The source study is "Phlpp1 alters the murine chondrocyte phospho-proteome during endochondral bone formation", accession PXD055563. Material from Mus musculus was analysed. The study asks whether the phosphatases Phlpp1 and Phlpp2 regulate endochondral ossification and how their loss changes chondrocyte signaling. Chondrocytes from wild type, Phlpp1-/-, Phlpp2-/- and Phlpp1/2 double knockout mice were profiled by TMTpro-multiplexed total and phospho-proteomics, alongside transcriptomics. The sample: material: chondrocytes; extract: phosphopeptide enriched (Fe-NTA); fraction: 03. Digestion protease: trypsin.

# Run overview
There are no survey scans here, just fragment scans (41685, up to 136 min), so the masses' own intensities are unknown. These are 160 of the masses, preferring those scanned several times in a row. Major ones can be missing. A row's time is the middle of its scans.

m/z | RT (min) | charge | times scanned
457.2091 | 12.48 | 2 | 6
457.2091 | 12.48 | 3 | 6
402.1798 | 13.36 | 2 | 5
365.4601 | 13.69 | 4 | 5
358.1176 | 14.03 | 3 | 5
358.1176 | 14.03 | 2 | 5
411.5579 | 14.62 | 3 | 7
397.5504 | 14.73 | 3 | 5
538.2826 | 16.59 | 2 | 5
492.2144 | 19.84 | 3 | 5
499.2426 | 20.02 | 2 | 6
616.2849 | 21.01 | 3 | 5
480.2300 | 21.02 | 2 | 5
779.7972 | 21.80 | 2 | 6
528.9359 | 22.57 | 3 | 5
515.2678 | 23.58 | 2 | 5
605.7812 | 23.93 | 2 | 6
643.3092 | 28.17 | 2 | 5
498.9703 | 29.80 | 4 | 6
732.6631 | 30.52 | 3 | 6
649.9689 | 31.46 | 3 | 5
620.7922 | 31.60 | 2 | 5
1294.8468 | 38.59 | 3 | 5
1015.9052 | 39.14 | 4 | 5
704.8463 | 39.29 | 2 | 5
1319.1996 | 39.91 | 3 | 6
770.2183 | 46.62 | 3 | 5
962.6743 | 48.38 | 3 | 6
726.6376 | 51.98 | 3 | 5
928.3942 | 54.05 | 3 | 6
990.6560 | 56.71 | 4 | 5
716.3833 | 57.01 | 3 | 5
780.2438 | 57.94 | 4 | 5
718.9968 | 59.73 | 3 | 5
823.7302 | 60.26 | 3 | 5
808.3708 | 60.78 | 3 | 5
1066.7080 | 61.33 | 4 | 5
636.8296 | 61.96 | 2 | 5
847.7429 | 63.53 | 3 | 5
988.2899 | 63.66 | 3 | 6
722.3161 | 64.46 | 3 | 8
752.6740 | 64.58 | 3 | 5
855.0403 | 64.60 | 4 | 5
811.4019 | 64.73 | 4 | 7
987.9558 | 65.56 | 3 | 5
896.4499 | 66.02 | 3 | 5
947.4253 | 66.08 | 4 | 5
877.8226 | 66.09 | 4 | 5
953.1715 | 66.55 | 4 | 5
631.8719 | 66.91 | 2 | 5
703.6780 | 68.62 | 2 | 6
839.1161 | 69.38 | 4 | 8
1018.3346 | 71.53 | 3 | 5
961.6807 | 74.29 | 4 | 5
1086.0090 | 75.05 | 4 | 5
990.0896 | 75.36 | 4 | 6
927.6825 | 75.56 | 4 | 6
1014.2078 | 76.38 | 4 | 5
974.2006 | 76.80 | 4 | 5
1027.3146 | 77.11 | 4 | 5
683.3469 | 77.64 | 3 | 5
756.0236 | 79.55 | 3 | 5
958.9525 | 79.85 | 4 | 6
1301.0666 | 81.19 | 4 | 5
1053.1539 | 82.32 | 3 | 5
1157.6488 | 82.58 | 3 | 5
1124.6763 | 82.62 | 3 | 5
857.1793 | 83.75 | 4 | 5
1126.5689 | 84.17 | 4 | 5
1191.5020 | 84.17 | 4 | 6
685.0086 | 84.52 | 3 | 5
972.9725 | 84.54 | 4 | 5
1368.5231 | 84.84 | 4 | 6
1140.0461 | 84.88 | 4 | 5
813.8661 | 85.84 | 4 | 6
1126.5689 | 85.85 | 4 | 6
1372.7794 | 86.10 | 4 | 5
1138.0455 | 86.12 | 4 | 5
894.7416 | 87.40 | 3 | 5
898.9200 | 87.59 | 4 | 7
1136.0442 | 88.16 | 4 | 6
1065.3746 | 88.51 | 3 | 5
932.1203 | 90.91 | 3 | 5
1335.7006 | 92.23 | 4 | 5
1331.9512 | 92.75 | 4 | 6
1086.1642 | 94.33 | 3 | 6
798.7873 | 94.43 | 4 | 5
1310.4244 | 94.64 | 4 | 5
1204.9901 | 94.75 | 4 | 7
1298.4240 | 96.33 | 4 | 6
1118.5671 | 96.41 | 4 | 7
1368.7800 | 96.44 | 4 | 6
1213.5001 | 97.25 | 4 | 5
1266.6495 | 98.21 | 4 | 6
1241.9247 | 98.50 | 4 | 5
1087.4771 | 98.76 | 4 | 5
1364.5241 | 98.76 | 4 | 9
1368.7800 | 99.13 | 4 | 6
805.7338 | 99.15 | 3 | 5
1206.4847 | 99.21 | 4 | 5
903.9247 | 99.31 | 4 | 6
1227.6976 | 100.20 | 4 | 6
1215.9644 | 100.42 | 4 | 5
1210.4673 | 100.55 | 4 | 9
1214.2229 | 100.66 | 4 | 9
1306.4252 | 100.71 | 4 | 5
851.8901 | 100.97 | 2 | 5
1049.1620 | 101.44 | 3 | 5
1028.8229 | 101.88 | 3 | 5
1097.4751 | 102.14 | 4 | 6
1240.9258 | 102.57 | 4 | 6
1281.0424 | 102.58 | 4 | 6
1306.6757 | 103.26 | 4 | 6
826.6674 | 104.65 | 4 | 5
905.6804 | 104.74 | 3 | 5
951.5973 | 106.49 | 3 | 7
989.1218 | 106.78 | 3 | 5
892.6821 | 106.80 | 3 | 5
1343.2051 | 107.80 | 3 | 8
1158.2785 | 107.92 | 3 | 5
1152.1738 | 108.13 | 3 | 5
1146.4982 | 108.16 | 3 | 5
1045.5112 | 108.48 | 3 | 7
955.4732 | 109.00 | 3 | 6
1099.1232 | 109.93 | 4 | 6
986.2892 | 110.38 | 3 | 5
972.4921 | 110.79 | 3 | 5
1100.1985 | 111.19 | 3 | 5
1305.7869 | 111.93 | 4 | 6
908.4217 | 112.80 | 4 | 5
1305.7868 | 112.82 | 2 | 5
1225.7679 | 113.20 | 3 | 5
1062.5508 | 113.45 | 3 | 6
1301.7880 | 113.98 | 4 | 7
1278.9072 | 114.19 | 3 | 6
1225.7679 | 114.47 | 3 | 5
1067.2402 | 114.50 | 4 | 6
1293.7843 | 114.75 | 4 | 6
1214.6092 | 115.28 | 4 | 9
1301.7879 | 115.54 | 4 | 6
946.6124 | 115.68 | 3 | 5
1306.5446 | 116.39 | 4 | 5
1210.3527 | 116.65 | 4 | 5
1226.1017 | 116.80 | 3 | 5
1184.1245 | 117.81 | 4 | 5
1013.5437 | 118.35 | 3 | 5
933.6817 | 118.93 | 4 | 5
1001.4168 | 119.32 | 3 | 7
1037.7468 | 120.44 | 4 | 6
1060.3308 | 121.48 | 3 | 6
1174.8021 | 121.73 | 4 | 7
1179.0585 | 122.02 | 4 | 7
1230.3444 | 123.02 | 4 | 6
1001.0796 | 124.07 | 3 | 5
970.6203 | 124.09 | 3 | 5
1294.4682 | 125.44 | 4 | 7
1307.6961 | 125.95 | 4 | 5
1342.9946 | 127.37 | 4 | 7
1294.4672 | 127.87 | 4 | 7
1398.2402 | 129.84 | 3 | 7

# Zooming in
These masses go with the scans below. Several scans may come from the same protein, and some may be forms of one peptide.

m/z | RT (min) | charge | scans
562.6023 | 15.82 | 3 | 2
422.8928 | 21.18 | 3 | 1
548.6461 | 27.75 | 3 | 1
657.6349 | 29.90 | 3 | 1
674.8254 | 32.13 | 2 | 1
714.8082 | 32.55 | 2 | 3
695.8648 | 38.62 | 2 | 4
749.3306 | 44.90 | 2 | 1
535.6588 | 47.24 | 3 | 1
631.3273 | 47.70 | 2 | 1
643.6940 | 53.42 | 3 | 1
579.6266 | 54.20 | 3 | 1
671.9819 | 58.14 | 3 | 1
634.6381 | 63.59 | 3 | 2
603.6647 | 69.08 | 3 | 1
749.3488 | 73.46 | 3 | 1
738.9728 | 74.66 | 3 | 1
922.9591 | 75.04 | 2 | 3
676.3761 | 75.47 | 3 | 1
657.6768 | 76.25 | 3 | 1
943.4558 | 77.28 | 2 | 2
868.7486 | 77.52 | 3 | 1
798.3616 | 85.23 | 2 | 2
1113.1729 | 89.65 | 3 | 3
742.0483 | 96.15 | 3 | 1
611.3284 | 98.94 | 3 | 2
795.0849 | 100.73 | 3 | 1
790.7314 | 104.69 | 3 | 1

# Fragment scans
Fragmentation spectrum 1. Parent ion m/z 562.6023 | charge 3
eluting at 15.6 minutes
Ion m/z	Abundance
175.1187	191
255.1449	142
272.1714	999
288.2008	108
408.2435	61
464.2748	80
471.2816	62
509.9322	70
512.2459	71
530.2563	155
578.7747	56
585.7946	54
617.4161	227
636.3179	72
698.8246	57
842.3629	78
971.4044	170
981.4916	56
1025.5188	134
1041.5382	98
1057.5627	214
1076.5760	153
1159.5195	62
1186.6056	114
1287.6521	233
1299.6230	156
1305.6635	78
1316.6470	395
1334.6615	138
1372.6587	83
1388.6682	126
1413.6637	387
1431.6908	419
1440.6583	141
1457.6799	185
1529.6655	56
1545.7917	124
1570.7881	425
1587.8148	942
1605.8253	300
Rank 1: (+304.21)-RRES(+79.97)QDEEPR
Confidence in the match: secure, 99%
Other possibilities: n/a
Ion assignments: y1 at 175.1187, y2 at 272.1714, y4 at 530.2563, b2 at 617.4161, b6++ at 578.7747, y2-NH3 at 255.1449, y4-H2O at 512.2459, y7-H3PO4 at 842.3629, y8-H3PO4 at 971.4044, b4-H3PO4++ at 408.2435, b8-H3PO4 at 1316.6470

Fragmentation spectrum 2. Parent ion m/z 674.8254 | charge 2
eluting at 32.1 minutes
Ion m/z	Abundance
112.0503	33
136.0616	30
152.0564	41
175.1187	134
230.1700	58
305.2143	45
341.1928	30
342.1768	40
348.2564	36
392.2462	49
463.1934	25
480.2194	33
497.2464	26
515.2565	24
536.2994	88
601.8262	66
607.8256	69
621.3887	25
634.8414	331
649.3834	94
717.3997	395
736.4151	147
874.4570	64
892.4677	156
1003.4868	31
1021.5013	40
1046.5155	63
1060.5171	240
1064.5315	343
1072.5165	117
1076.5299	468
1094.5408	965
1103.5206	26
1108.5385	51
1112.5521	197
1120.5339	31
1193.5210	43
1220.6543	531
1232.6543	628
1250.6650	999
Rank 1: (+304.21)-SGSISSS(+79.97)PSR
Confidence in the match: favoured, 75%
Other possibilities: (+304.21)-SGSISS(+79.97)SPSR, outside chance, 15%
Localization is not certain.
Ion assignments (first sequence): y1 at 175.1187, b1 at 392.2462, b3 at 536.2994, b4 at 649.3834, b5 at 736.4151, y3-H2O at 341.1928, y3-NH3 at 342.1768, y5-H3PO4 at 515.2565, b7-H3PO4 at 892.4677, a4 at 621.3887, whole tag at 305.2143

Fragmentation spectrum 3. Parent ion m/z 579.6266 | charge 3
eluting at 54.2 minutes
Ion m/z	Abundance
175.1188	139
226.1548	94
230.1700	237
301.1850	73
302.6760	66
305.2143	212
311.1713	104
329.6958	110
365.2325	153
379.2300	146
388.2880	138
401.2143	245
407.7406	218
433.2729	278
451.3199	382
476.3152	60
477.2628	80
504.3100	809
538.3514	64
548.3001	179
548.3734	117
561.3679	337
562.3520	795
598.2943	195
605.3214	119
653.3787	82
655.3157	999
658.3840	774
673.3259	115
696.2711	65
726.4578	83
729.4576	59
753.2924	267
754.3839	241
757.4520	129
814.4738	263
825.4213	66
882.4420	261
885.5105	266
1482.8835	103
Rank 1: (+304.21)-QAPGVGAVGGAS(+79.97)PER
Confidence in the match: secure, 99%
Other possibilities: n/a
Ion assignments: y1 at 175.1188, y3 at 401.2143, y6 at 696.2711, y7 at 753.2924, b1 at 433.2729, b2 at 504.3100, b4 at 658.3840, b5 at 757.4520, b6 at 814.4738, b7 at 885.5105, y6-H3PO4 at 598.2943, y7-H3PO4 at 655.3157, y8-H3PO4 at 754.3839, y9-H3PO4 at 825.4213, y10-H3PO4 at 882.4420, a2 at 476.3152, a5 at 729.4576, int PGVG at 311.1713, whole tag at 305.2143

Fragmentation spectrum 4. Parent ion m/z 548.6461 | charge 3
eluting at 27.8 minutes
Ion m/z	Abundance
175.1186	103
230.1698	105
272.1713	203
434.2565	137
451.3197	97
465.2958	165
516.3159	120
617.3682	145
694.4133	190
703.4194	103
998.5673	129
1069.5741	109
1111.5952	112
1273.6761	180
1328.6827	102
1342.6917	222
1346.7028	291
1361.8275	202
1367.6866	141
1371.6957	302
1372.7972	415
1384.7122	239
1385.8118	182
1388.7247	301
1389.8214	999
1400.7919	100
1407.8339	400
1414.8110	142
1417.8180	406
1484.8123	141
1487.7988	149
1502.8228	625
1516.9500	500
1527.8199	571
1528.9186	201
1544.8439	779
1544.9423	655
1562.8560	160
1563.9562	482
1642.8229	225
Rank 1: (+304.21)-SRS(+79.97)PGRAPK(+304.21)
Confidence in the match: favoured, 70%
Other possibilities: (+304.21)-S(+79.97)RSPGRAPK(+304.21), outside chance, 15%
Localization is not certain.
Ion assignments (first sequence): y1 at 451.3197, y6++ at 465.2958, b3-H3PO4 at 617.3682, b7-H3PO4 at 998.5673

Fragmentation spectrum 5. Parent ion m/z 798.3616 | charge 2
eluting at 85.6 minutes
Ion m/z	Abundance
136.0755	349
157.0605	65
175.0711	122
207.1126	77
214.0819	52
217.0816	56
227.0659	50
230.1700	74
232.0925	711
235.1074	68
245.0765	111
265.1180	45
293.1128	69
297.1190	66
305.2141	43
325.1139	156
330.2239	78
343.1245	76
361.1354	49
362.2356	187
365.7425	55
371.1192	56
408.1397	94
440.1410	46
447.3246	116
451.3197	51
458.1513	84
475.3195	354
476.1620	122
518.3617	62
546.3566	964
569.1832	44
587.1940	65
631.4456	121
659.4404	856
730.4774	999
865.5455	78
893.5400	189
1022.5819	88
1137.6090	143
Rank 1: (+304.21)-GIAIAYEDEGS(+79.97)S
Confidence in the match: uncertain, 50%
Other possibilities: (+304.21)-GIAIAYEDEGSS(+79.97), uncertain, 50%
Localization is not certain.
Ion assignments (first sequence): b1 at 362.2356, b2 at 475.3195, b3 at 546.3566, b4 at 659.4404, b5 at 730.4774, b6 at 893.5400, b7 at 1022.5819, b8 at 1137.6090, y2-H3PO4 at 175.0711, y3-H3PO4 at 232.0925, y4-H3PO4 at 361.1354, y5-H3PO4 at 476.1620, a2 at 447.3246, a3 at 518.3617, a4 at 631.4456, a6 at 865.5455, int AY-CO at 207.1126, int ED-CO at 217.0816, int ED-H2O at 227.0659, int AY at 235.1074, int ED at 245.0765, int YE-CO at 265.1180, int YE at 293.1128, int YED at 408.1397, Y immonium at 136.0755, whole tag at 305.2141

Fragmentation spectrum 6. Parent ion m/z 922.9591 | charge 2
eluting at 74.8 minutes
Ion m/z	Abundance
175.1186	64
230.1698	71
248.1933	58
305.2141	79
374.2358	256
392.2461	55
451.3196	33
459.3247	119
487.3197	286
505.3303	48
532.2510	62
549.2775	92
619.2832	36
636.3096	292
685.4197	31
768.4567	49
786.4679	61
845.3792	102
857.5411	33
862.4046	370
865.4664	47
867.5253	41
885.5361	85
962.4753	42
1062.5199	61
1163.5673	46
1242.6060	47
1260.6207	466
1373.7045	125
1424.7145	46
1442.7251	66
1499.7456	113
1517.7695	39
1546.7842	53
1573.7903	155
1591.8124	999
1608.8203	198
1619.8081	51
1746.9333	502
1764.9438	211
Rank 1: (+304.21)-S(+79.97)LPTTVPESPNYR
Confidence in the match: secure, 99%
Other possibilities: n/a
Ion assignments: y1 at 175.1186, y4 at 549.2775, y5 at 636.3096, y7 at 862.4046, y9 at 1062.5199, y10 at 1163.5673, y11 at 1260.6207, y12 at 1373.7045, y4-NH3 at 532.2510, y5-NH3 at 619.2832, y7-NH3 at 845.3792, y11-H2O at 1242.6060, b2-H3PO4 at 487.3197, b4-H3PO4 at 685.4197, b5-H3PO4 at 786.4679, b6-H3PO4 at 885.5361, whole tag at 305.2141

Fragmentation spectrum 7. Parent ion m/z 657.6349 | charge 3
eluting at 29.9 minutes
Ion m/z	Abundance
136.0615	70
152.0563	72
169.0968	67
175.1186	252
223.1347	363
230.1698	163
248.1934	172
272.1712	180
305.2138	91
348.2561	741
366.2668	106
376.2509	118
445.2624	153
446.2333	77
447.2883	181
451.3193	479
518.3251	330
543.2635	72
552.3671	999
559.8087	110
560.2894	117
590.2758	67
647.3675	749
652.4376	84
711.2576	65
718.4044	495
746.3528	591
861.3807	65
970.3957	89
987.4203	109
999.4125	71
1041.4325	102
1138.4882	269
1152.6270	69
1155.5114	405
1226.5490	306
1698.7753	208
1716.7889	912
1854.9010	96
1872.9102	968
Rank 1: (+304.21)-AAAEAPAGS(+79.97)DGEDGGRR
Confidence in the match: secure, 99%
Other possibilities: n/a
Ion assignments: y1 at 175.1186, y4 at 445.2624, y4++ at 223.1347, y5 at 560.2894, y7 at 746.3528, y8 at 861.3807, b1 at 376.2509, b2 at 447.2883, b3 at 518.3251, b4 at 647.3675, b5 at 718.4044, y5-NH3 at 543.2635, y10-H3PO4 at 987.4203, y12-H3PO4 at 1155.5114, y13-H3PO4 at 1226.5490, a1 at 348.2561, int AP at 169.0968, whole tag at 305.2138

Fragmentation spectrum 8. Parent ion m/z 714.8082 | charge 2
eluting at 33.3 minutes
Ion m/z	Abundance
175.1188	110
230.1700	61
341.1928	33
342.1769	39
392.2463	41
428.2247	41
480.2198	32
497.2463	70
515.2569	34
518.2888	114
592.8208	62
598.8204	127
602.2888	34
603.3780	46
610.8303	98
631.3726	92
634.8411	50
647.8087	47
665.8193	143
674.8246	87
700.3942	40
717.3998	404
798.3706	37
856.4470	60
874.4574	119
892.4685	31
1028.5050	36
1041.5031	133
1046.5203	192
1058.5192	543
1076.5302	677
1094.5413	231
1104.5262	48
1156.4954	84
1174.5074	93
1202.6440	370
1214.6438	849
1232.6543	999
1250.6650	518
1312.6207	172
Rank 1: (+304.21)-SGS(+79.97)ISSSPS(+79.97)R
Confidence in the match: uncertain, 55%
Other possibilities: (+304.21)-SGS(+79.97)ISSS(+79.97)PSR, outside chance, 30%
Localization is not certain.
Ion assignments (first sequence): y1 at 175.1188, b1 at 392.2463, y3-H3PO4 at 341.1928, y4-H3PO4 at 428.2247, y5-H3PO4 at 515.2569, y6-H3PO4 at 602.2888, b3-H3PO4 at 518.2888, b4-H3PO4 at 631.3726, b5-H2O at 798.3706, b7-H3PO4 at 892.4685, prec-H3PO4++ at 665.8193

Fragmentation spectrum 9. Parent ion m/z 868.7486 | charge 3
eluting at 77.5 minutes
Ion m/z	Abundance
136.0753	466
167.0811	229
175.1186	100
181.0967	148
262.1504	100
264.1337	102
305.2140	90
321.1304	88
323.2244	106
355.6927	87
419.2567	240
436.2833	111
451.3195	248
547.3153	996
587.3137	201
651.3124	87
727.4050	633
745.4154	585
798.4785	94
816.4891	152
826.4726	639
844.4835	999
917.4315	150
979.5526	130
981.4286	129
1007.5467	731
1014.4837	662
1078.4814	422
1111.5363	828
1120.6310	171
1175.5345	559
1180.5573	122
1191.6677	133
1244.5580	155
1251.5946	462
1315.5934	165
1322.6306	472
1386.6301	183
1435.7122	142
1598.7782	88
Rank 1: (+304.21)-NQPTVYIAAS(+79.97)PPNTDEM(+15.99)ISR
Confidence in the match: secure, 99%
Other possibilities: n/a
Ion assignments: y1 at 175.1186, y2 at 262.1504, y5 at 651.3124, y8 at 981.4286, y9 at 1078.4814, y10 at 1175.5345, b1 at 419.2567, b2 at 547.3153, b4 at 745.4154, b5 at 844.4835, b6 at 1007.5467, b7 at 1120.6310, b8 at 1191.6677, y5-CH4SO at 587.3137, y8-CH4SO at 917.4315, y9-CH4SO at 1014.4837, y10-CH4SO at 1111.5363, y11-H3PO4 at 1244.5580, y12-H3PO4 at 1315.5934, y13-H3PO4 at 1386.6301, b4-H2O at 727.4050, b5-H2O at 826.4726, a5 at 816.4891, a6 at 979.5526, Y immonium at 136.0753, whole tag at 305.2140

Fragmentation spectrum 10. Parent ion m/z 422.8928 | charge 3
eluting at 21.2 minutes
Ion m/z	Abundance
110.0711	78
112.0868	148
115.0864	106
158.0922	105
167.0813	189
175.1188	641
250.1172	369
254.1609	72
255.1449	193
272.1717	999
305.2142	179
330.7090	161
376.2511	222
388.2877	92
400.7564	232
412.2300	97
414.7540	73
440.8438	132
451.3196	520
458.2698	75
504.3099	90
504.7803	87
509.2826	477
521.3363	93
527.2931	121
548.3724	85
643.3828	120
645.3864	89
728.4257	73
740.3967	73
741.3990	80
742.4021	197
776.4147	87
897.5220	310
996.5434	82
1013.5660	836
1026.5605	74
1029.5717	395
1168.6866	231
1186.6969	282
Rank 1: (+304.21)-AQRPAS(+79.97)PR
Confidence in the match: secure, 99%
Other possibilities: n/a
Ion assignments: y1 at 175.1188, y2 at 272.1717, b1 at 376.2511, b2 at 504.3099, b3++ at 330.7090, b5++ at 414.7540, y1-NH3 at 158.0922, y2-H2O at 254.1609, y2-NH3 at 255.1449, y4-H3PO4 at 412.2300, y5-H3PO4 at 509.2826, b3-NH3 at 643.3828, b6-H3PO4 at 897.5220, R-NH3 immonium at 112.0868, whole tag at 305.2142

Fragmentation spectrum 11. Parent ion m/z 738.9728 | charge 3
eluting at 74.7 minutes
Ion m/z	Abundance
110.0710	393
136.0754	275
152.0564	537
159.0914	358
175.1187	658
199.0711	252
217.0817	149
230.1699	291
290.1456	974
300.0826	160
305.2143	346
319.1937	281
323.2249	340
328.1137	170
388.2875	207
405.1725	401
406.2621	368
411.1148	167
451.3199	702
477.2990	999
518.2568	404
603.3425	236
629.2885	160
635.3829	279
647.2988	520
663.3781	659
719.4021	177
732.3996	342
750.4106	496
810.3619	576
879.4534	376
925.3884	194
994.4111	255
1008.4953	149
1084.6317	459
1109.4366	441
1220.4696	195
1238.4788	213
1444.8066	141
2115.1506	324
Rank 1: (+304.21)-TAWSEEDS(+79.97)DYEIDDR
Confidence in the match: secure, 99%
Other possibilities: n/a
Ion assignments: y1 at 175.1187, y2 at 290.1456, y3 at 405.1725, y4 at 518.2568, y5 at 647.2988, y6 at 810.3619, y7 at 925.3884, b1 at 406.2621, b2 at 477.2990, b3 at 663.3781, b4 at 750.4106, b5 at 879.4534, b6 at 1008.4953, y5-H2O at 629.2885, y8-H3PO4 at 994.4111, y9-H3PO4 at 1109.4366, y10-H3PO4 at 1238.4788, b4-H2O at 732.3996, a3 at 635.3829, int SE-H2O at 199.0711, int SE at 217.0817, Y immonium at 136.0754, W immonium at 159.0914, whole tag at 305.2143

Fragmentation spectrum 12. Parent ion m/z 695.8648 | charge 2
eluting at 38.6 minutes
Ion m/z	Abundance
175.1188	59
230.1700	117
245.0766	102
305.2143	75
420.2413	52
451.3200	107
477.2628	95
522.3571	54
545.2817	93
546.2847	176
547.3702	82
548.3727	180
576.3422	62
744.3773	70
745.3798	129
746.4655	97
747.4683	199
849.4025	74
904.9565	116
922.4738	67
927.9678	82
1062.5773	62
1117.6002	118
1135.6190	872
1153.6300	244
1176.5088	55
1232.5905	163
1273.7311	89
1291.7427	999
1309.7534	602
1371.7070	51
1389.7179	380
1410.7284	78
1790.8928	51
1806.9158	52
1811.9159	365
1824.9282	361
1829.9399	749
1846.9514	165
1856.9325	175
Rank 1: (+304.21)-GDS(+79.97)PQAK(+304.21)
Confidence in the match: favoured, 75%
Other possibilities: n/a
Ion assignments: y1 at 451.3200, y2 at 522.3571, y4 at 747.4683, b2 at 477.2628, b3-H3PO4 at 546.2847, whole tag at 305.2143

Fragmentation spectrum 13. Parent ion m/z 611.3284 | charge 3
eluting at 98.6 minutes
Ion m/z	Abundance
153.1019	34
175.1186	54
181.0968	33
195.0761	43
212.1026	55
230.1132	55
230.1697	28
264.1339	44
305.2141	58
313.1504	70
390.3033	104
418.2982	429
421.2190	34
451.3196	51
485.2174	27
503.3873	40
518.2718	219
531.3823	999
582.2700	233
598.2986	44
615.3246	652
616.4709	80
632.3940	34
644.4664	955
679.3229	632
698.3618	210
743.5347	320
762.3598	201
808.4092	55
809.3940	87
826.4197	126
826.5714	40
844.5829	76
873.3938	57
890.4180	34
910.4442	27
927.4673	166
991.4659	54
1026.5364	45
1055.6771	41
Rank 1: (+304.21)-ILIVTQT(+79.97)PPYM(+15.99)R
Confidence in the match: secure, 99%
Other possibilities: n/a
Ion assignments: y1 at 175.1186, y3 at 485.2174, y4 at 582.2700, y5 at 679.3229, b1 at 418.2982, b2 at 531.3823, b3 at 644.4664, b4 at 743.5347, b5 at 844.5829, y3-CH4SO at 421.2190, y4-CH4SO at 518.2718, y5-CH4SO at 615.3246, y6-H3PO4 at 762.3598, y7-H3PO4 at 890.4180, y8-H3PO4 at 991.4659, b5-H2O at 826.5714, b7-H3PO4 at 1055.6771, a1 at 390.3033, a2 at 503.3873, a3 at 616.4709, int TQ-H2O at 212.1026, int TQ at 230.1132, whole tag at 305.2141

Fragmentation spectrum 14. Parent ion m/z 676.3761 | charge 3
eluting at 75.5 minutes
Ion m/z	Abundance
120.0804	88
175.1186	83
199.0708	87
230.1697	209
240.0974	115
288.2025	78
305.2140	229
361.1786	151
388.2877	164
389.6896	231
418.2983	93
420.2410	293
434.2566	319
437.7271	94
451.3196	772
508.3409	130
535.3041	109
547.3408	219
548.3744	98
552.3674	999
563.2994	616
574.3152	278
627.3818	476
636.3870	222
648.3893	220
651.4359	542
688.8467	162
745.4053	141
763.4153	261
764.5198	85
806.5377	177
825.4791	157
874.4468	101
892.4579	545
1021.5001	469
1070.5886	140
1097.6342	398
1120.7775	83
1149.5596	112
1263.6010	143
Rank 1: (+304.21)-EIESEEQNLVTK(+304.21)
Confidence in the match: secure, 99%
Other possibilities: n/a
Ion assignments: y1 at 451.3196, y2 at 552.3674, y3 at 651.4359, y4 at 764.5198, b1 at 434.2566, b2 at 547.3408, b4 at 763.4153, b5 at 892.4579, b6 at 1021.5001, b7 at 1149.5596, b8 at 1263.6010, b4-H2O at 745.4053, b5-H2O at 874.4468, a3 at 648.3893, whole tag at 305.2140

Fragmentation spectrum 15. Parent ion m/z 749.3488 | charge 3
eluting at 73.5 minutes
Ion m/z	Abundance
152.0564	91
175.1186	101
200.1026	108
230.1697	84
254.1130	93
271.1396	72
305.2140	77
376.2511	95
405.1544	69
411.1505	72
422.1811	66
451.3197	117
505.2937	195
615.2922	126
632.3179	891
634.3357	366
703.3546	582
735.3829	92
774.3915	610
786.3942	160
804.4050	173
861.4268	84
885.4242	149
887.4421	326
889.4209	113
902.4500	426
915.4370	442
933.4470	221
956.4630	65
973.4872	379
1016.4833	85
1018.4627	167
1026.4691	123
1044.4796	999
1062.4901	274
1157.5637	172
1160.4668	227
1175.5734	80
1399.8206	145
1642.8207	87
Rank 1: (+304.21)-AEETS(+79.97)EELAQAAPLC(+57.02)SR
Confidence in the match: secure, 98%
Other possibilities: n/a
Ion assignments: y1 at 175.1186, y3 at 422.1811, y5 at 632.3179, y6 at 703.3546, y7 at 774.3915, y8 at 902.4500, y9 at 973.4872, b1 at 376.2511, b2 at 505.2937, b3 at 634.3357, b4 at 735.3829, b7 at 1160.4668, y3-NH3 at 405.1544, y5-NH3 at 615.2922, y8-NH3 at 885.4242, y9-NH3 at 956.4630, b5-H3PO4 at 804.4050, b6-H3PO4 at 933.4470, b7-H3PO4 at 1062.4901, b8-H3PO4 at 1175.5734, int AQ at 200.1026, int AQA at 271.1396, whole tag at 305.2140

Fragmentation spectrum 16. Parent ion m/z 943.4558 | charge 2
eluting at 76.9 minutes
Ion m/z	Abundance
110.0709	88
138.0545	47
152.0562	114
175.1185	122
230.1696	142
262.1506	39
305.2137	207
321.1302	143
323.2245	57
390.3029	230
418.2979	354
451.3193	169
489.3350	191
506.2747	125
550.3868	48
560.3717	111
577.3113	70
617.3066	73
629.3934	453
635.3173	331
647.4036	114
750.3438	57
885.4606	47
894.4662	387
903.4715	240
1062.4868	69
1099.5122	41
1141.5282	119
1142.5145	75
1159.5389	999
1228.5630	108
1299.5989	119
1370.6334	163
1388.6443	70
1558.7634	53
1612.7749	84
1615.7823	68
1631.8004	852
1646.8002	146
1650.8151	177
Rank 1: (+304.21)-IAAS(+79.97)PPNTDEMISR
Confidence in the match: secure, 99%
Other possibilities: n/a
Ion assignments: y1 at 175.1185, y2 at 262.1506, y4 at 506.2747, y5 at 635.3173, y6 at 750.3438, y9 at 1062.4868, y10 at 1159.5389, b1 at 418.2979, b2 at 489.3350, b3 at 560.3717, y5-H2O at 617.3066, y10-H2O at 1141.5282, y10-NH3 at 1142.5145, y11-H3PO4 at 1228.5630, y12-H3PO4 at 1299.5989, y13-H3PO4 at 1370.6334, b4-H3PO4 at 629.3934, b6-H2O at 903.4715, a1 at 390.3029, prec-H3PO4++ at 894.4662, whole tag at 305.2137

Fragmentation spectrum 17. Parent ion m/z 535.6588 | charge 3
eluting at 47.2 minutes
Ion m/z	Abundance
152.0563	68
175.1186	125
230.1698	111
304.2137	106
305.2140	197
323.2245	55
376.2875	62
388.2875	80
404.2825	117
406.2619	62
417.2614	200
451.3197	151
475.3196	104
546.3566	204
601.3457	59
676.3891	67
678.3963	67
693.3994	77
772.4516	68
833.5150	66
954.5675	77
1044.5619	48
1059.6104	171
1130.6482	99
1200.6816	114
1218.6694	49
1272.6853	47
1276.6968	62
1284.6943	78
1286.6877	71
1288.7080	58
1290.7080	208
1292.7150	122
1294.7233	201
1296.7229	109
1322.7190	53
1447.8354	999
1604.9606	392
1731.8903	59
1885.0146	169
Rank 1: (+304.21)-VAAPEPEK(+304.21)R
Confidence in the match: secure, 99%
Other possibilities: n/a
Ion assignments: y1 at 175.1186, y2++ at 304.2137, y4 at 833.5150, y4++ at 417.2614, y6 at 1059.6104, y7 at 1130.6482, y8++ at 601.3457, b1 at 404.2825, b2 at 475.3196, b3 at 546.3566, b5 at 772.4516, a1 at 376.2875, prec at 1604.9606, whole tag at 305.2140

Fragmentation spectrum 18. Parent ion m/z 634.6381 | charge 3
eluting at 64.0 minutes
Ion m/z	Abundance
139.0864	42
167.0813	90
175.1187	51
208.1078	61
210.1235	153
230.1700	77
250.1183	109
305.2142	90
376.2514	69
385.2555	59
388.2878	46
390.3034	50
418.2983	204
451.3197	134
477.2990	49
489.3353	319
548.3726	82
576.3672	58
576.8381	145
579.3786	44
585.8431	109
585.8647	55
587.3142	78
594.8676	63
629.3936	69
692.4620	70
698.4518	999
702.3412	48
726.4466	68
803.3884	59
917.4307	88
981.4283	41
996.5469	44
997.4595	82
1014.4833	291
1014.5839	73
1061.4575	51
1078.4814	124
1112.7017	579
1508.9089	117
Compared with scan 16, this peptide measures about 16.00 Da heavier. The peaks in common include scan 16's b1, b2 and y1. Moved by the same mass: scan 16's y9 to 1078.4814.
Rank 1: (+304.21)-IAAS(+79.97)PPNTDEM(+15.99)ISR
Confidence in the match: probable, 90%
Other possibilities: n/a
Ion assignments: y1 at 175.1187, y8 at 981.4283, y9 at 1078.4814, b1 at 418.2983, b2 at 489.3353, y5-CH4SO at 587.3142, y6-CH4SO at 702.3412, y7-CH4SO at 803.3884, y8-CH4SO at 917.4307, y9-CH4SO at 1014.4833, y9-NH3 at 1061.4575, b4-H3PO4 at 629.3936, b5-H3PO4 at 726.4466, a1 at 390.3034, whole tag at 305.2142

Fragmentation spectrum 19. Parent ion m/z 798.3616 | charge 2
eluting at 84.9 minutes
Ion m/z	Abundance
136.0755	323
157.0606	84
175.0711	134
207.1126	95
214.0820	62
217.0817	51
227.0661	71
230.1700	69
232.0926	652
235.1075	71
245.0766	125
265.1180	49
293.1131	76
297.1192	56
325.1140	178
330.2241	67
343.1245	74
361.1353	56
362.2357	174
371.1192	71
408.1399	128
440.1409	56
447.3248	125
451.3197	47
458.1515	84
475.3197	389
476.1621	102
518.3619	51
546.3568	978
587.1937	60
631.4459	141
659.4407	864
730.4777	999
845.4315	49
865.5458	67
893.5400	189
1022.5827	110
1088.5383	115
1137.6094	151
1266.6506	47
Rank 1: (+304.21)-GIAIAYEDEGS(+79.97)S
Confidence in the match: uncertain, 55%
Other possibilities: (+304.21)-GIAIAYEDEGSS(+79.97), uncertain, 40%
Localization is not certain.
Ion assignments (first sequence): b1 at 362.2357, b2 at 475.3197, b3 at 546.3568, b4 at 659.4407, b5 at 730.4777, b6 at 893.5400, b7 at 1022.5827, b8 at 1137.6094, b9 at 1266.6506, y2-H3PO4 at 175.0711, y3-H3PO4 at 232.0926, y4-H3PO4 at 361.1353, y5-H3PO4 at 476.1621, a2 at 447.3248, a3 at 518.3619, a4 at 631.4459, a6 at 865.5458, int AY-CO at 207.1126, int ED-CO at 217.0817, int ED-H2O at 227.0661, int AY at 235.1075, int ED at 245.0766, int YE-CO at 265.1180, int YE at 293.1131, int YED at 408.1399, Y immonium at 136.0755

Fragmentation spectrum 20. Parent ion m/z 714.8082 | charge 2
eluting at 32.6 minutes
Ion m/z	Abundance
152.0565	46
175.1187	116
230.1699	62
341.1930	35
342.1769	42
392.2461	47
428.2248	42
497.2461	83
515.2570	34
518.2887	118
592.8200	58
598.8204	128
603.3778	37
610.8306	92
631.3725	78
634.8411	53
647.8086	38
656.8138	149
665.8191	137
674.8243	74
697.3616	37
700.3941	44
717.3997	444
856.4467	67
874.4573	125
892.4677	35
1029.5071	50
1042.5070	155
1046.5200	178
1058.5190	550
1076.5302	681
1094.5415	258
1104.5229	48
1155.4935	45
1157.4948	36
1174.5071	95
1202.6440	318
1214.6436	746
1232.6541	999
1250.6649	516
Rank 1: (+304.21)-SGS(+79.97)ISSSPS(+79.97)R
Confidence in the match: uncertain, 45%
Other possibilities: (+304.21)-SGS(+79.97)ISSS(+79.97)PSR, outside chance, 30%
Localization is not certain.
Ion assignments (first sequence): y1 at 175.1187, b1 at 392.2461, y3-H3PO4 at 341.1930, y4-H3PO4 at 428.2248, y5-H3PO4 at 515.2570, b3-H3PO4 at 518.2887, b4-H3PO4 at 631.3725, b7-H3PO4 at 892.4677, prec-H3PO4++ at 665.8191

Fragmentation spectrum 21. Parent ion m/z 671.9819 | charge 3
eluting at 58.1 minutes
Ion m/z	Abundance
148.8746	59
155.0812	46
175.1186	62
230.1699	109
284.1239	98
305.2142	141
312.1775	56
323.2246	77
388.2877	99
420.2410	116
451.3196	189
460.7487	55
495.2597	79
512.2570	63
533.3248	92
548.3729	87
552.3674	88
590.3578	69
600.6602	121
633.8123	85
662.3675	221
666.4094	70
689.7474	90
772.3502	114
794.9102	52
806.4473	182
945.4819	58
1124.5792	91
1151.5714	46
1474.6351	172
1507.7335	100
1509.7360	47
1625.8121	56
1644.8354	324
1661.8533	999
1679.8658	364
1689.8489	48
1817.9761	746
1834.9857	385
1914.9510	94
Rank 1: (+304.21)-REFS(+79.97)GGS(+79.97)YNTK(+304.21)
Confidence in the match: uncertain, 50%
Other possibilities: (+304.21)-REFS(+79.97)GGSY(+79.97)NTK(+304.21), outside chance, 35%
Localization is not certain.
Ion assignments (first sequence): y1 at 451.3196, y2 at 552.3674, y3 at 666.4094, b2 at 590.3578, b4-H3PO4 at 806.4473, b6-H3PO4++ at 460.7487, whole tag at 305.2142

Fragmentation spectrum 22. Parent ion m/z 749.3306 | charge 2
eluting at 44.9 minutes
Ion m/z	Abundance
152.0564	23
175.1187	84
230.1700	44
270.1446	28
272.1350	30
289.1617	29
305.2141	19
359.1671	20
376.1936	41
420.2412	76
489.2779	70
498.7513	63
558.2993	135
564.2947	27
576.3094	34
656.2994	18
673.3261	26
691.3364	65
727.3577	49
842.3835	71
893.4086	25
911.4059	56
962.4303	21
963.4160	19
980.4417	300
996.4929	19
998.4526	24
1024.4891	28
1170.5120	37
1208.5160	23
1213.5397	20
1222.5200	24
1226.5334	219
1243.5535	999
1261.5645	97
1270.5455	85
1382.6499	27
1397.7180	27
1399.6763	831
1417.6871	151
Rank 1: (+304.21)-DSGYDS(+79.97)LSNR
Confidence in the match: secure, 99%
Other possibilities: n/a
Ion assignments: y1 at 175.1187, y2 at 289.1617, y3 at 376.1936, y4 at 489.2779, b1 at 420.2412, b3 at 564.2947, b4 at 727.3577, b5 at 842.3835, y2-NH3 at 272.1350, y3-NH3 at 359.1671, y5-H3PO4 at 558.2993, y6-H3PO4 at 673.3261, y8-H3PO4 at 893.4086, y9-H3PO4 at 980.4417, b6-H3PO4 at 911.4059, b7-H3PO4 at 1024.4891, whole tag at 305.2141

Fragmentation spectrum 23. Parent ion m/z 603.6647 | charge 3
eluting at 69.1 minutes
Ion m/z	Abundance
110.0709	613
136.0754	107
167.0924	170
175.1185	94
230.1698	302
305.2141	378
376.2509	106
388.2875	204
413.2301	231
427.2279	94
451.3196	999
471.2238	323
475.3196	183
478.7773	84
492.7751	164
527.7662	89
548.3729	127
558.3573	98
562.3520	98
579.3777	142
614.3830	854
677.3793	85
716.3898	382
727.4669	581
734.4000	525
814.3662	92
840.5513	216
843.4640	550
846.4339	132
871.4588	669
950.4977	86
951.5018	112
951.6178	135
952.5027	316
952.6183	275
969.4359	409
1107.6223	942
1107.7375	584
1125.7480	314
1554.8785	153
Rank 1: (+304.21)-ST(+79.97)TTGHLIYK(+304.21)
Confidence in the match: uncertain, 40%
Other possibilities: (+304.21)-S(+79.97)TTTGHLIYK(+304.21), outside chance, 30%; (+304.21)-STT(+79.97)TGHLIYK(+304.21), outside chance, 20%; (+304.21)-STTT(+79.97)GHLIYK(+304.21), outside chance, 5%
Localization is not certain.
Ion assignments (first sequence): y1 at 451.3196, y2 at 614.3830, y3 at 727.4669, y4 at 840.5513, b6 at 969.4359, b4-H3PO4 at 677.3793, b5-H3PO4 at 734.4000, b5-H2O at 814.3662, b6-H3PO4 at 871.4588, b7-H3PO4++ at 492.7751, H immonium at 110.0709, Y immonium at 136.0754, whole tag at 305.2141

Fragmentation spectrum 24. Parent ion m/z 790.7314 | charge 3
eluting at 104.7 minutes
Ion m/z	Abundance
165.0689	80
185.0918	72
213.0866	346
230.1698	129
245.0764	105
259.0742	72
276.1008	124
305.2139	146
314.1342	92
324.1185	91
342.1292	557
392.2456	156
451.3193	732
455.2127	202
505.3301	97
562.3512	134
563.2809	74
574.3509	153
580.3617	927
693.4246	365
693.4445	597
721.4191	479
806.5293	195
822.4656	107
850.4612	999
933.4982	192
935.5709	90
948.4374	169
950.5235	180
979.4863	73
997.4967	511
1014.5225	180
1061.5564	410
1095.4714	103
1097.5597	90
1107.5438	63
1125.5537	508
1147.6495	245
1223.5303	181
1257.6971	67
Rank 1: (+304.21)-SLS(+79.97)FEM(+15.99)QPDELLEK(+304.21)
Confidence in the match: secure, 99%
Other possibilities: n/a
Ion assignments: y1 at 451.3193, y2 at 580.3617, y3 at 693.4445, y4 at 806.5293, y5 at 935.5709, y7 at 1147.6495, b1 at 392.2456, b2 at 505.3301, b5 at 948.4374, b6 at 1095.4714, b7 at 1223.5303, y2-H2O at 562.3512, y8-H2O at 1257.6971, b3-H3PO4 at 574.3509, b4-H3PO4 at 721.4191, b5-H3PO4 at 850.4612, b6-H3PO4 at 997.4967, b7-H3PO4 at 1125.5537, int PD-CO at 185.0918, int PD at 213.0866, int DE at 245.0764, int M(+15.99)Q at 276.1008, int PDE-H2O at 324.1185, int PDE at 342.1292, int PDEL at 455.2127, whole tag at 305.2139

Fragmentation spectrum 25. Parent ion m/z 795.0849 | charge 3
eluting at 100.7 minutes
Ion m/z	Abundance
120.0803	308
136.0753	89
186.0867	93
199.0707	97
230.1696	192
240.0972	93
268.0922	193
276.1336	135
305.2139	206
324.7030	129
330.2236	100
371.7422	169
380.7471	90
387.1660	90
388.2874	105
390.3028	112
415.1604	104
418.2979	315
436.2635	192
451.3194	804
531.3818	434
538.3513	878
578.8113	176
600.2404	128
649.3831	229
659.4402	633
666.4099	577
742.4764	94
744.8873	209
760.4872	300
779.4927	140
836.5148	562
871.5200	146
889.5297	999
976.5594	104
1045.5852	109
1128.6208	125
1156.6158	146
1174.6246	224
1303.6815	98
Rank 1: (+304.21)-LLQTESS(+79.97)EFQGLQSK(+304.21)
Confidence in the match: probable, 95%
Other possibilities: n/a
Ion assignments: y1 at 451.3194, y2 at 538.3513, y3 at 666.4099, y4 at 779.4927, y5 at 836.5148, b1 at 418.2979, b2 at 531.3818, b3 at 659.4402, b4 at 760.4872, b5 at 889.5297, b6 at 976.5594, y3-NH3 at 649.3831, y3-H2O++ at 324.7030, b4-H2O at 742.4764, b5-H2O at 871.5200, b7-H3PO4 at 1045.5852, b8-H3PO4 at 1174.6246, a1 at 390.3028, int QG at 186.0867, int FQ at 276.1336, F immonium at 120.0803, whole tag at 305.2139

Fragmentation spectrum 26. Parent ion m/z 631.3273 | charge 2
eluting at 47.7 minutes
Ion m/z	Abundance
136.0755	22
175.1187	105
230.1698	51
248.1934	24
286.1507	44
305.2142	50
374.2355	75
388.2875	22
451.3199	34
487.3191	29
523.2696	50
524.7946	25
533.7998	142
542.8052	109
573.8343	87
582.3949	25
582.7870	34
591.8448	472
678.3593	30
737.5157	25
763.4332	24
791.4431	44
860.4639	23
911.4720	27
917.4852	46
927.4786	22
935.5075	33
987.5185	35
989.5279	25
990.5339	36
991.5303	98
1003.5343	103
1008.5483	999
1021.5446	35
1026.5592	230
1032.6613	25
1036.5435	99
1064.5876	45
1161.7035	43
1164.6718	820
Rank 1: (+304.21)-S(+79.97)ISSTVQR
Confidence in the match: favoured, 80%
Other possibilities: n/a
Ion assignments: y1 at 175.1187, y2-NH3 at 286.1507, b2-H3PO4 at 487.3191, whole tag at 305.2142

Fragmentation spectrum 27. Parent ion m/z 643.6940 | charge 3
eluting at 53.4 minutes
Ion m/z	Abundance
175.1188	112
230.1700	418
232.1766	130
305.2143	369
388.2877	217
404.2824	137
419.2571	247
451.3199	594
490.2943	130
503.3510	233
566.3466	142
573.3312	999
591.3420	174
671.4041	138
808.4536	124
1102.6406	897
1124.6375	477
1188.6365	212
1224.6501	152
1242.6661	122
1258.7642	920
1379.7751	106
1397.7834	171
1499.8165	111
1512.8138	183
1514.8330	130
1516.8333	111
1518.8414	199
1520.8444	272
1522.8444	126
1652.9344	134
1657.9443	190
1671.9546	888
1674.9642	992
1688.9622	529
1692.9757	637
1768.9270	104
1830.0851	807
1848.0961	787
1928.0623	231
Rank 1: (+304.21)-NAT(+79.97)PYK(+304.21)DK(+304.21)
Confidence in the match: secure, 98%
Other possibilities: n/a
Ion assignments: y1 at 451.3199, y2 at 566.3466, y5 at 1258.7642, b1 at 419.2571, b2 at 490.2943, y6-H3PO4++ at 671.4041, b3-H3PO4 at 573.3312, int PYK(+304.21)D at 808.4536, whole tag at 305.2143

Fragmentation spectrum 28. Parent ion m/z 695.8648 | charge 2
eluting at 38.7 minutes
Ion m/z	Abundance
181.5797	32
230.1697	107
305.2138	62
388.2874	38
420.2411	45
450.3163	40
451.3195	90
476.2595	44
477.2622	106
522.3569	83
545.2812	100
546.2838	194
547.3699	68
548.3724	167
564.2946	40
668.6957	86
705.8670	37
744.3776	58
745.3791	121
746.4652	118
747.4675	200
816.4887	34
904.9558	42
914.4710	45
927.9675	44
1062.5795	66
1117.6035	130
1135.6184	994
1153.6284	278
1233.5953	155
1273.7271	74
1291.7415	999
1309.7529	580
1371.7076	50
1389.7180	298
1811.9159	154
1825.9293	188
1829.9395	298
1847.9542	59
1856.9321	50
Rank 1: (+304.21)-GDS(+79.97)PQAK(+304.21)
Confidence in the match: favoured, 75%
Other possibilities: n/a
Ion assignments: y1 at 451.3195, y2 at 522.3569, y4 at 747.4675, y5 at 914.4710, b2 at 477.2622, y5-H3PO4 at 816.4887, b3-H3PO4 at 546.2838, whole tag at 305.2138

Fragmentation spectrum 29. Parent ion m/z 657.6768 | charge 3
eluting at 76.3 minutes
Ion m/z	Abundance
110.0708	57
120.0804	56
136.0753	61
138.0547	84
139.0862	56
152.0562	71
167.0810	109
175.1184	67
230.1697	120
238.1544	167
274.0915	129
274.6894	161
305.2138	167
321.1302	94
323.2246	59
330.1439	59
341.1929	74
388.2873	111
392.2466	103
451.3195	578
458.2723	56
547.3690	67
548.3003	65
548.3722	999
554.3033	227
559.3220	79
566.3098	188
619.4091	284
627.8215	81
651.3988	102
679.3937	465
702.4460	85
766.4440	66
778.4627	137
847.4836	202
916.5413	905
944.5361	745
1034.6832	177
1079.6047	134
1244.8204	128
Rank 1: (+304.21)-SSSLVS(+79.97)PYM(+15.99)APK(+304.21)
Confidence in the match: secure, 98%
Other possibilities: n/a
Ion assignments: y1 at 451.3195, y2 at 548.3722, y2++ at 274.6894, y3 at 619.4091, y4 at 766.4440, b1 at 392.2466, b3 at 566.3098, b4 at 679.3937, b5 at 778.4627, y4-CH4SO at 702.4460, b3-H2O at 548.3003, b6-H3PO4 at 847.4836, b7-H3PO4 at 944.5361, a4 at 651.3988, Y immonium at 136.0753, whole tag at 305.2138

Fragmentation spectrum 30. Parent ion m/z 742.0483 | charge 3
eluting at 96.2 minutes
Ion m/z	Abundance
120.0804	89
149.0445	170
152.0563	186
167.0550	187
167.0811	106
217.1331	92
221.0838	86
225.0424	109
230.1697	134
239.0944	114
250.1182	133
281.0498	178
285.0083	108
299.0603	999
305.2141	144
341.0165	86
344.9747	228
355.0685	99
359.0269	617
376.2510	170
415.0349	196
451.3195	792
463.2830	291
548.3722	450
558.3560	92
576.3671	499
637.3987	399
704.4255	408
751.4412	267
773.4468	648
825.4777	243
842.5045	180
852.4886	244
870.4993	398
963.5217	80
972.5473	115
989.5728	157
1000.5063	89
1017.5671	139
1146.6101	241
Rank 1: (+304.21)-ASLQS(+79.97)PFEQTNWK(+304.21)
Confidence in the match: secure, 99%
Other possibilities: n/a
Ion assignments: y1 at 451.3195, y2 at 637.3987, y3 at 751.4412, y4 at 852.4886, b1 at 376.2510, b2 at 463.2830, b3 at 576.3671, b4 at 704.4255, y5-NH3 at 963.5217, b3-H2O at 558.3560, b5-H3PO4 at 773.4468, b6-H3PO4 at 870.4993, b7-H3PO4 at 1017.5671, b8-H3PO4 at 1146.6101, a3 at 548.3722, F immonium at 120.0804, whole tag at 305.2141

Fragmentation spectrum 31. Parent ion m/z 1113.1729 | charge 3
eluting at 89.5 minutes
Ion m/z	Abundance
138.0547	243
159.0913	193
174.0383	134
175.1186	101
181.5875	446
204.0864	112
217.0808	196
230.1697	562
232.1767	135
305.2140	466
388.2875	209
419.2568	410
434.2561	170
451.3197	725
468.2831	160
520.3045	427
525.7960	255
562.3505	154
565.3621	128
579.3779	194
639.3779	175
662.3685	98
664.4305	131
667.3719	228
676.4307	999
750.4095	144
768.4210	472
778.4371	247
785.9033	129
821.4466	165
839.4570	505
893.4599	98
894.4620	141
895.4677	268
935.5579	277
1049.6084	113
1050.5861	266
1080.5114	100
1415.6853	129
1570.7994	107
Rank 1: (+304.21)-NTFTAWS(+79.97)EEDSDYEIDDRDVNK(+304.21)
Confidence in the match: favoured, 75%
Other possibilities: (+304.21)-NTFTAWSEEDS(+79.97)DYEIDDRDVNK(+304.21), outside chance, 20%
Localization is not certain.
Ion assignments (first sequence): y1 at 451.3197, y2 at 565.3621, y3 at 664.4305, y5 at 935.5579, y5++ at 468.2831, y6 at 1050.5861, y6++ at 525.7960, y10 at 1570.7994, y10++ at 785.9033, b1 at 419.2568, b2 at 520.3045, b3 at 667.3719, b4 at 768.4210, b5 at 839.4570, b4-H2O at 750.4095, b5-H2O at 821.4466, a3 at 639.3779, prec-H3PO4+++ at 1080.5114, W immonium at 159.0913, whole tag at 305.2140

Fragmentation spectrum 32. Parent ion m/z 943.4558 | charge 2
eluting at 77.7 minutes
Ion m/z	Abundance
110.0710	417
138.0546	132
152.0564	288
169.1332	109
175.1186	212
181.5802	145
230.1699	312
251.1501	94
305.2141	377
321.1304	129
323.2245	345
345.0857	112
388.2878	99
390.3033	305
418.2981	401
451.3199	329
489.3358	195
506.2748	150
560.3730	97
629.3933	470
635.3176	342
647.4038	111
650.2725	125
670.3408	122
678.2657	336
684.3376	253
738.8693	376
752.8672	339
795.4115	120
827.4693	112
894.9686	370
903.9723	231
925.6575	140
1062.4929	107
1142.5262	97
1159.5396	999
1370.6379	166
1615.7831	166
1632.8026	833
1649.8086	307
Same precursor as scan 16. Recurring here: that scan's b1, b2, b3, y1, y4, y5, y9 and y10.
Rank 1: (+304.21)-IAAS(+79.97)PPNTDEMISR
Confidence in the match: secure, 99%
Other possibilities: n/a
Ion assignments: y1 at 175.1186, y4 at 506.2748, y5 at 635.3176, y9 at 1062.4929, y10 at 1159.5396, b1 at 418.2981, b2 at 489.3358, b3 at 560.3730, y13-H3PO4 at 1370.6379, b4-H3PO4 at 629.3933, a1 at 390.3033, whole tag at 305.2141

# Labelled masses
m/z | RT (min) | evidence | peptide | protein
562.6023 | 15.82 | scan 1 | (+304.21)-RRES(+79.97)QDEEPR | Eps8l2
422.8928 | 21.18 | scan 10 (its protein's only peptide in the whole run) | (+304.21)-AQRPAS(+79.97)PR | Slx4 (rests on one peptide)
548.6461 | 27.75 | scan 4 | (+304.21)-SRS(+79.97)PGRAPK(+304.21) (site uncertain) | Lbr
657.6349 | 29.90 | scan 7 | (+304.21)-AAAEAPAGS(+79.97)DGEDGGRR | Larp1
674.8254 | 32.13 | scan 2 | (+304.21)-SGSISSS(+79.97)PSR (site uncertain) | Lbr
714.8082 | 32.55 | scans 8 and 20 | (+304.21)-SGS(+79.97)ISSSPS(+79.97)R (uncertain) | Lbr, if the peptide is right
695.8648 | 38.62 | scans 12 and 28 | (+304.21)-GDS(+79.97)PQAK(+304.21) (uncertain) | Eps8l2, if the peptide is right
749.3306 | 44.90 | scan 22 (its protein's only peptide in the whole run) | (+304.21)-DSGYDS(+79.97)LSNR | Rin2 (rests on one peptide)
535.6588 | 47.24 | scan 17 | (+304.21)-VAAPEPEK(+304.21)R | Ikbip (or a close relative)
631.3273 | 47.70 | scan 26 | (+304.21)-S(+79.97)ISSTVQR (uncertain) | Rhbdf2, if the peptide is right
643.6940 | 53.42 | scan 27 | (+304.21)-NAT(+79.97)PYK(+304.21)DK(+304.21) | Lbr
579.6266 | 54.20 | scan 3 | (+304.21)-QAPGVGAVGGAS(+79.97)PER | Otud5
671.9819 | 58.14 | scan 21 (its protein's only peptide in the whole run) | (+304.21)-REFS(+79.97)GGS(+79.97)YNTK(+304.21) (site uncertain) | Cdc42bpa (rests on one peptide)
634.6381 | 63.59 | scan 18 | (+304.21)-IAAS(+79.97)PPNTDEM(+15.99)ISR | Tab2
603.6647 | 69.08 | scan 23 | (+304.21)-ST(+79.97)TTGHLIYK(+304.21) (site uncertain) | Eef1a1 (or a close relative)
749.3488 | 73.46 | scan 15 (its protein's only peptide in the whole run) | (+304.21)-AEETS(+79.97)EELAQAAPLC(+57.02)SR | Bop1 (rests on one peptide)
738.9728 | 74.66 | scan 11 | (+304.21)-TAWSEEDS(+79.97)DYEIDDR | Larp1
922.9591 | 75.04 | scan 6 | (+304.21)-S(+79.97)LPTTVPESPNYR | Larp1
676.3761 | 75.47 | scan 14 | (+304.21)-EIESEEQNLVTK(+304.21) | Lbr
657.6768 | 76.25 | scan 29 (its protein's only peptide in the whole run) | (+304.21)-SSSLVS(+79.97)PYM(+15.99)APK(+304.21) | Nme7 (rests on one peptide)
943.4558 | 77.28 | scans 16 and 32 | (+304.21)-IAAS(+79.97)PPNTDEMISR | Tab2
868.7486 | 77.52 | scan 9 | (+304.21)-NQPTVYIAAS(+79.97)PPNTDEM(+15.99)ISR | Tab2
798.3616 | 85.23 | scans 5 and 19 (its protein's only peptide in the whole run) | (+304.21)-GIAIAYEDEGS(+79.97)S (site uncertain) | Dph2 (rests on one peptide)
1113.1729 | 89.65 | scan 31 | (+304.21)-NTFTAWS(+79.97)EEDSDYEIDDRDVNK(+304.21) (site uncertain) | Larp1
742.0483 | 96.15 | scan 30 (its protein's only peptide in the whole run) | (+304.21)-ASLQS(+79.97)PFEQTNWK(+304.21) | Med26 (rests on one peptide)
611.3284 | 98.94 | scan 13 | (+304.21)-ILIVTQT(+79.97)PPYM(+15.99)R | Larp1
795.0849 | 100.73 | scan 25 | (+304.21)-LLQTESS(+79.97)EFQGLQSK(+304.21) | Ikbip (or a close relative)
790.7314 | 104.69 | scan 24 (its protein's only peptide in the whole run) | (+304.21)-SLS(+79.97)FEM(+15.99)QPDELLEK(+304.21) | Ivns1abp (rests on one peptide)

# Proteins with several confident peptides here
- Scans 2, 4, 14 and 27: 4 peptides of Delta(14)-sterol reductase LBR (Lbr, Q3U9G9). These scans cover residues 65-74, 88-96, 152-159 and 189-200 of its 626 residues. Scans 8 and 20 may belong here too.
- Scans 6, 7, 11, 13 and 31: 5 peptides of La-related protein 1 (Larp1, Q6ZQ58). These scans cover residues 73-89, 598-631 and 743-755 of its 1072 residues.
- Scans 9, 16, 18 and 32: 2 peptides of TGF-beta-activated kinase 1 and MAP3K7-binding protein 2 (Tab2, Q99K90). These scans cover residues 363-382 of its 693 residues.
- Scans 17 and 25: 2 peptides of Isoform 2 of Inhibitor of nuclear factor kappa-B kinase-interacting protein (Ikbip, Q9DBZ1-2). These scans cover residues 14-22 and 75-89 of its 345 residues. Each could also come from a close relative.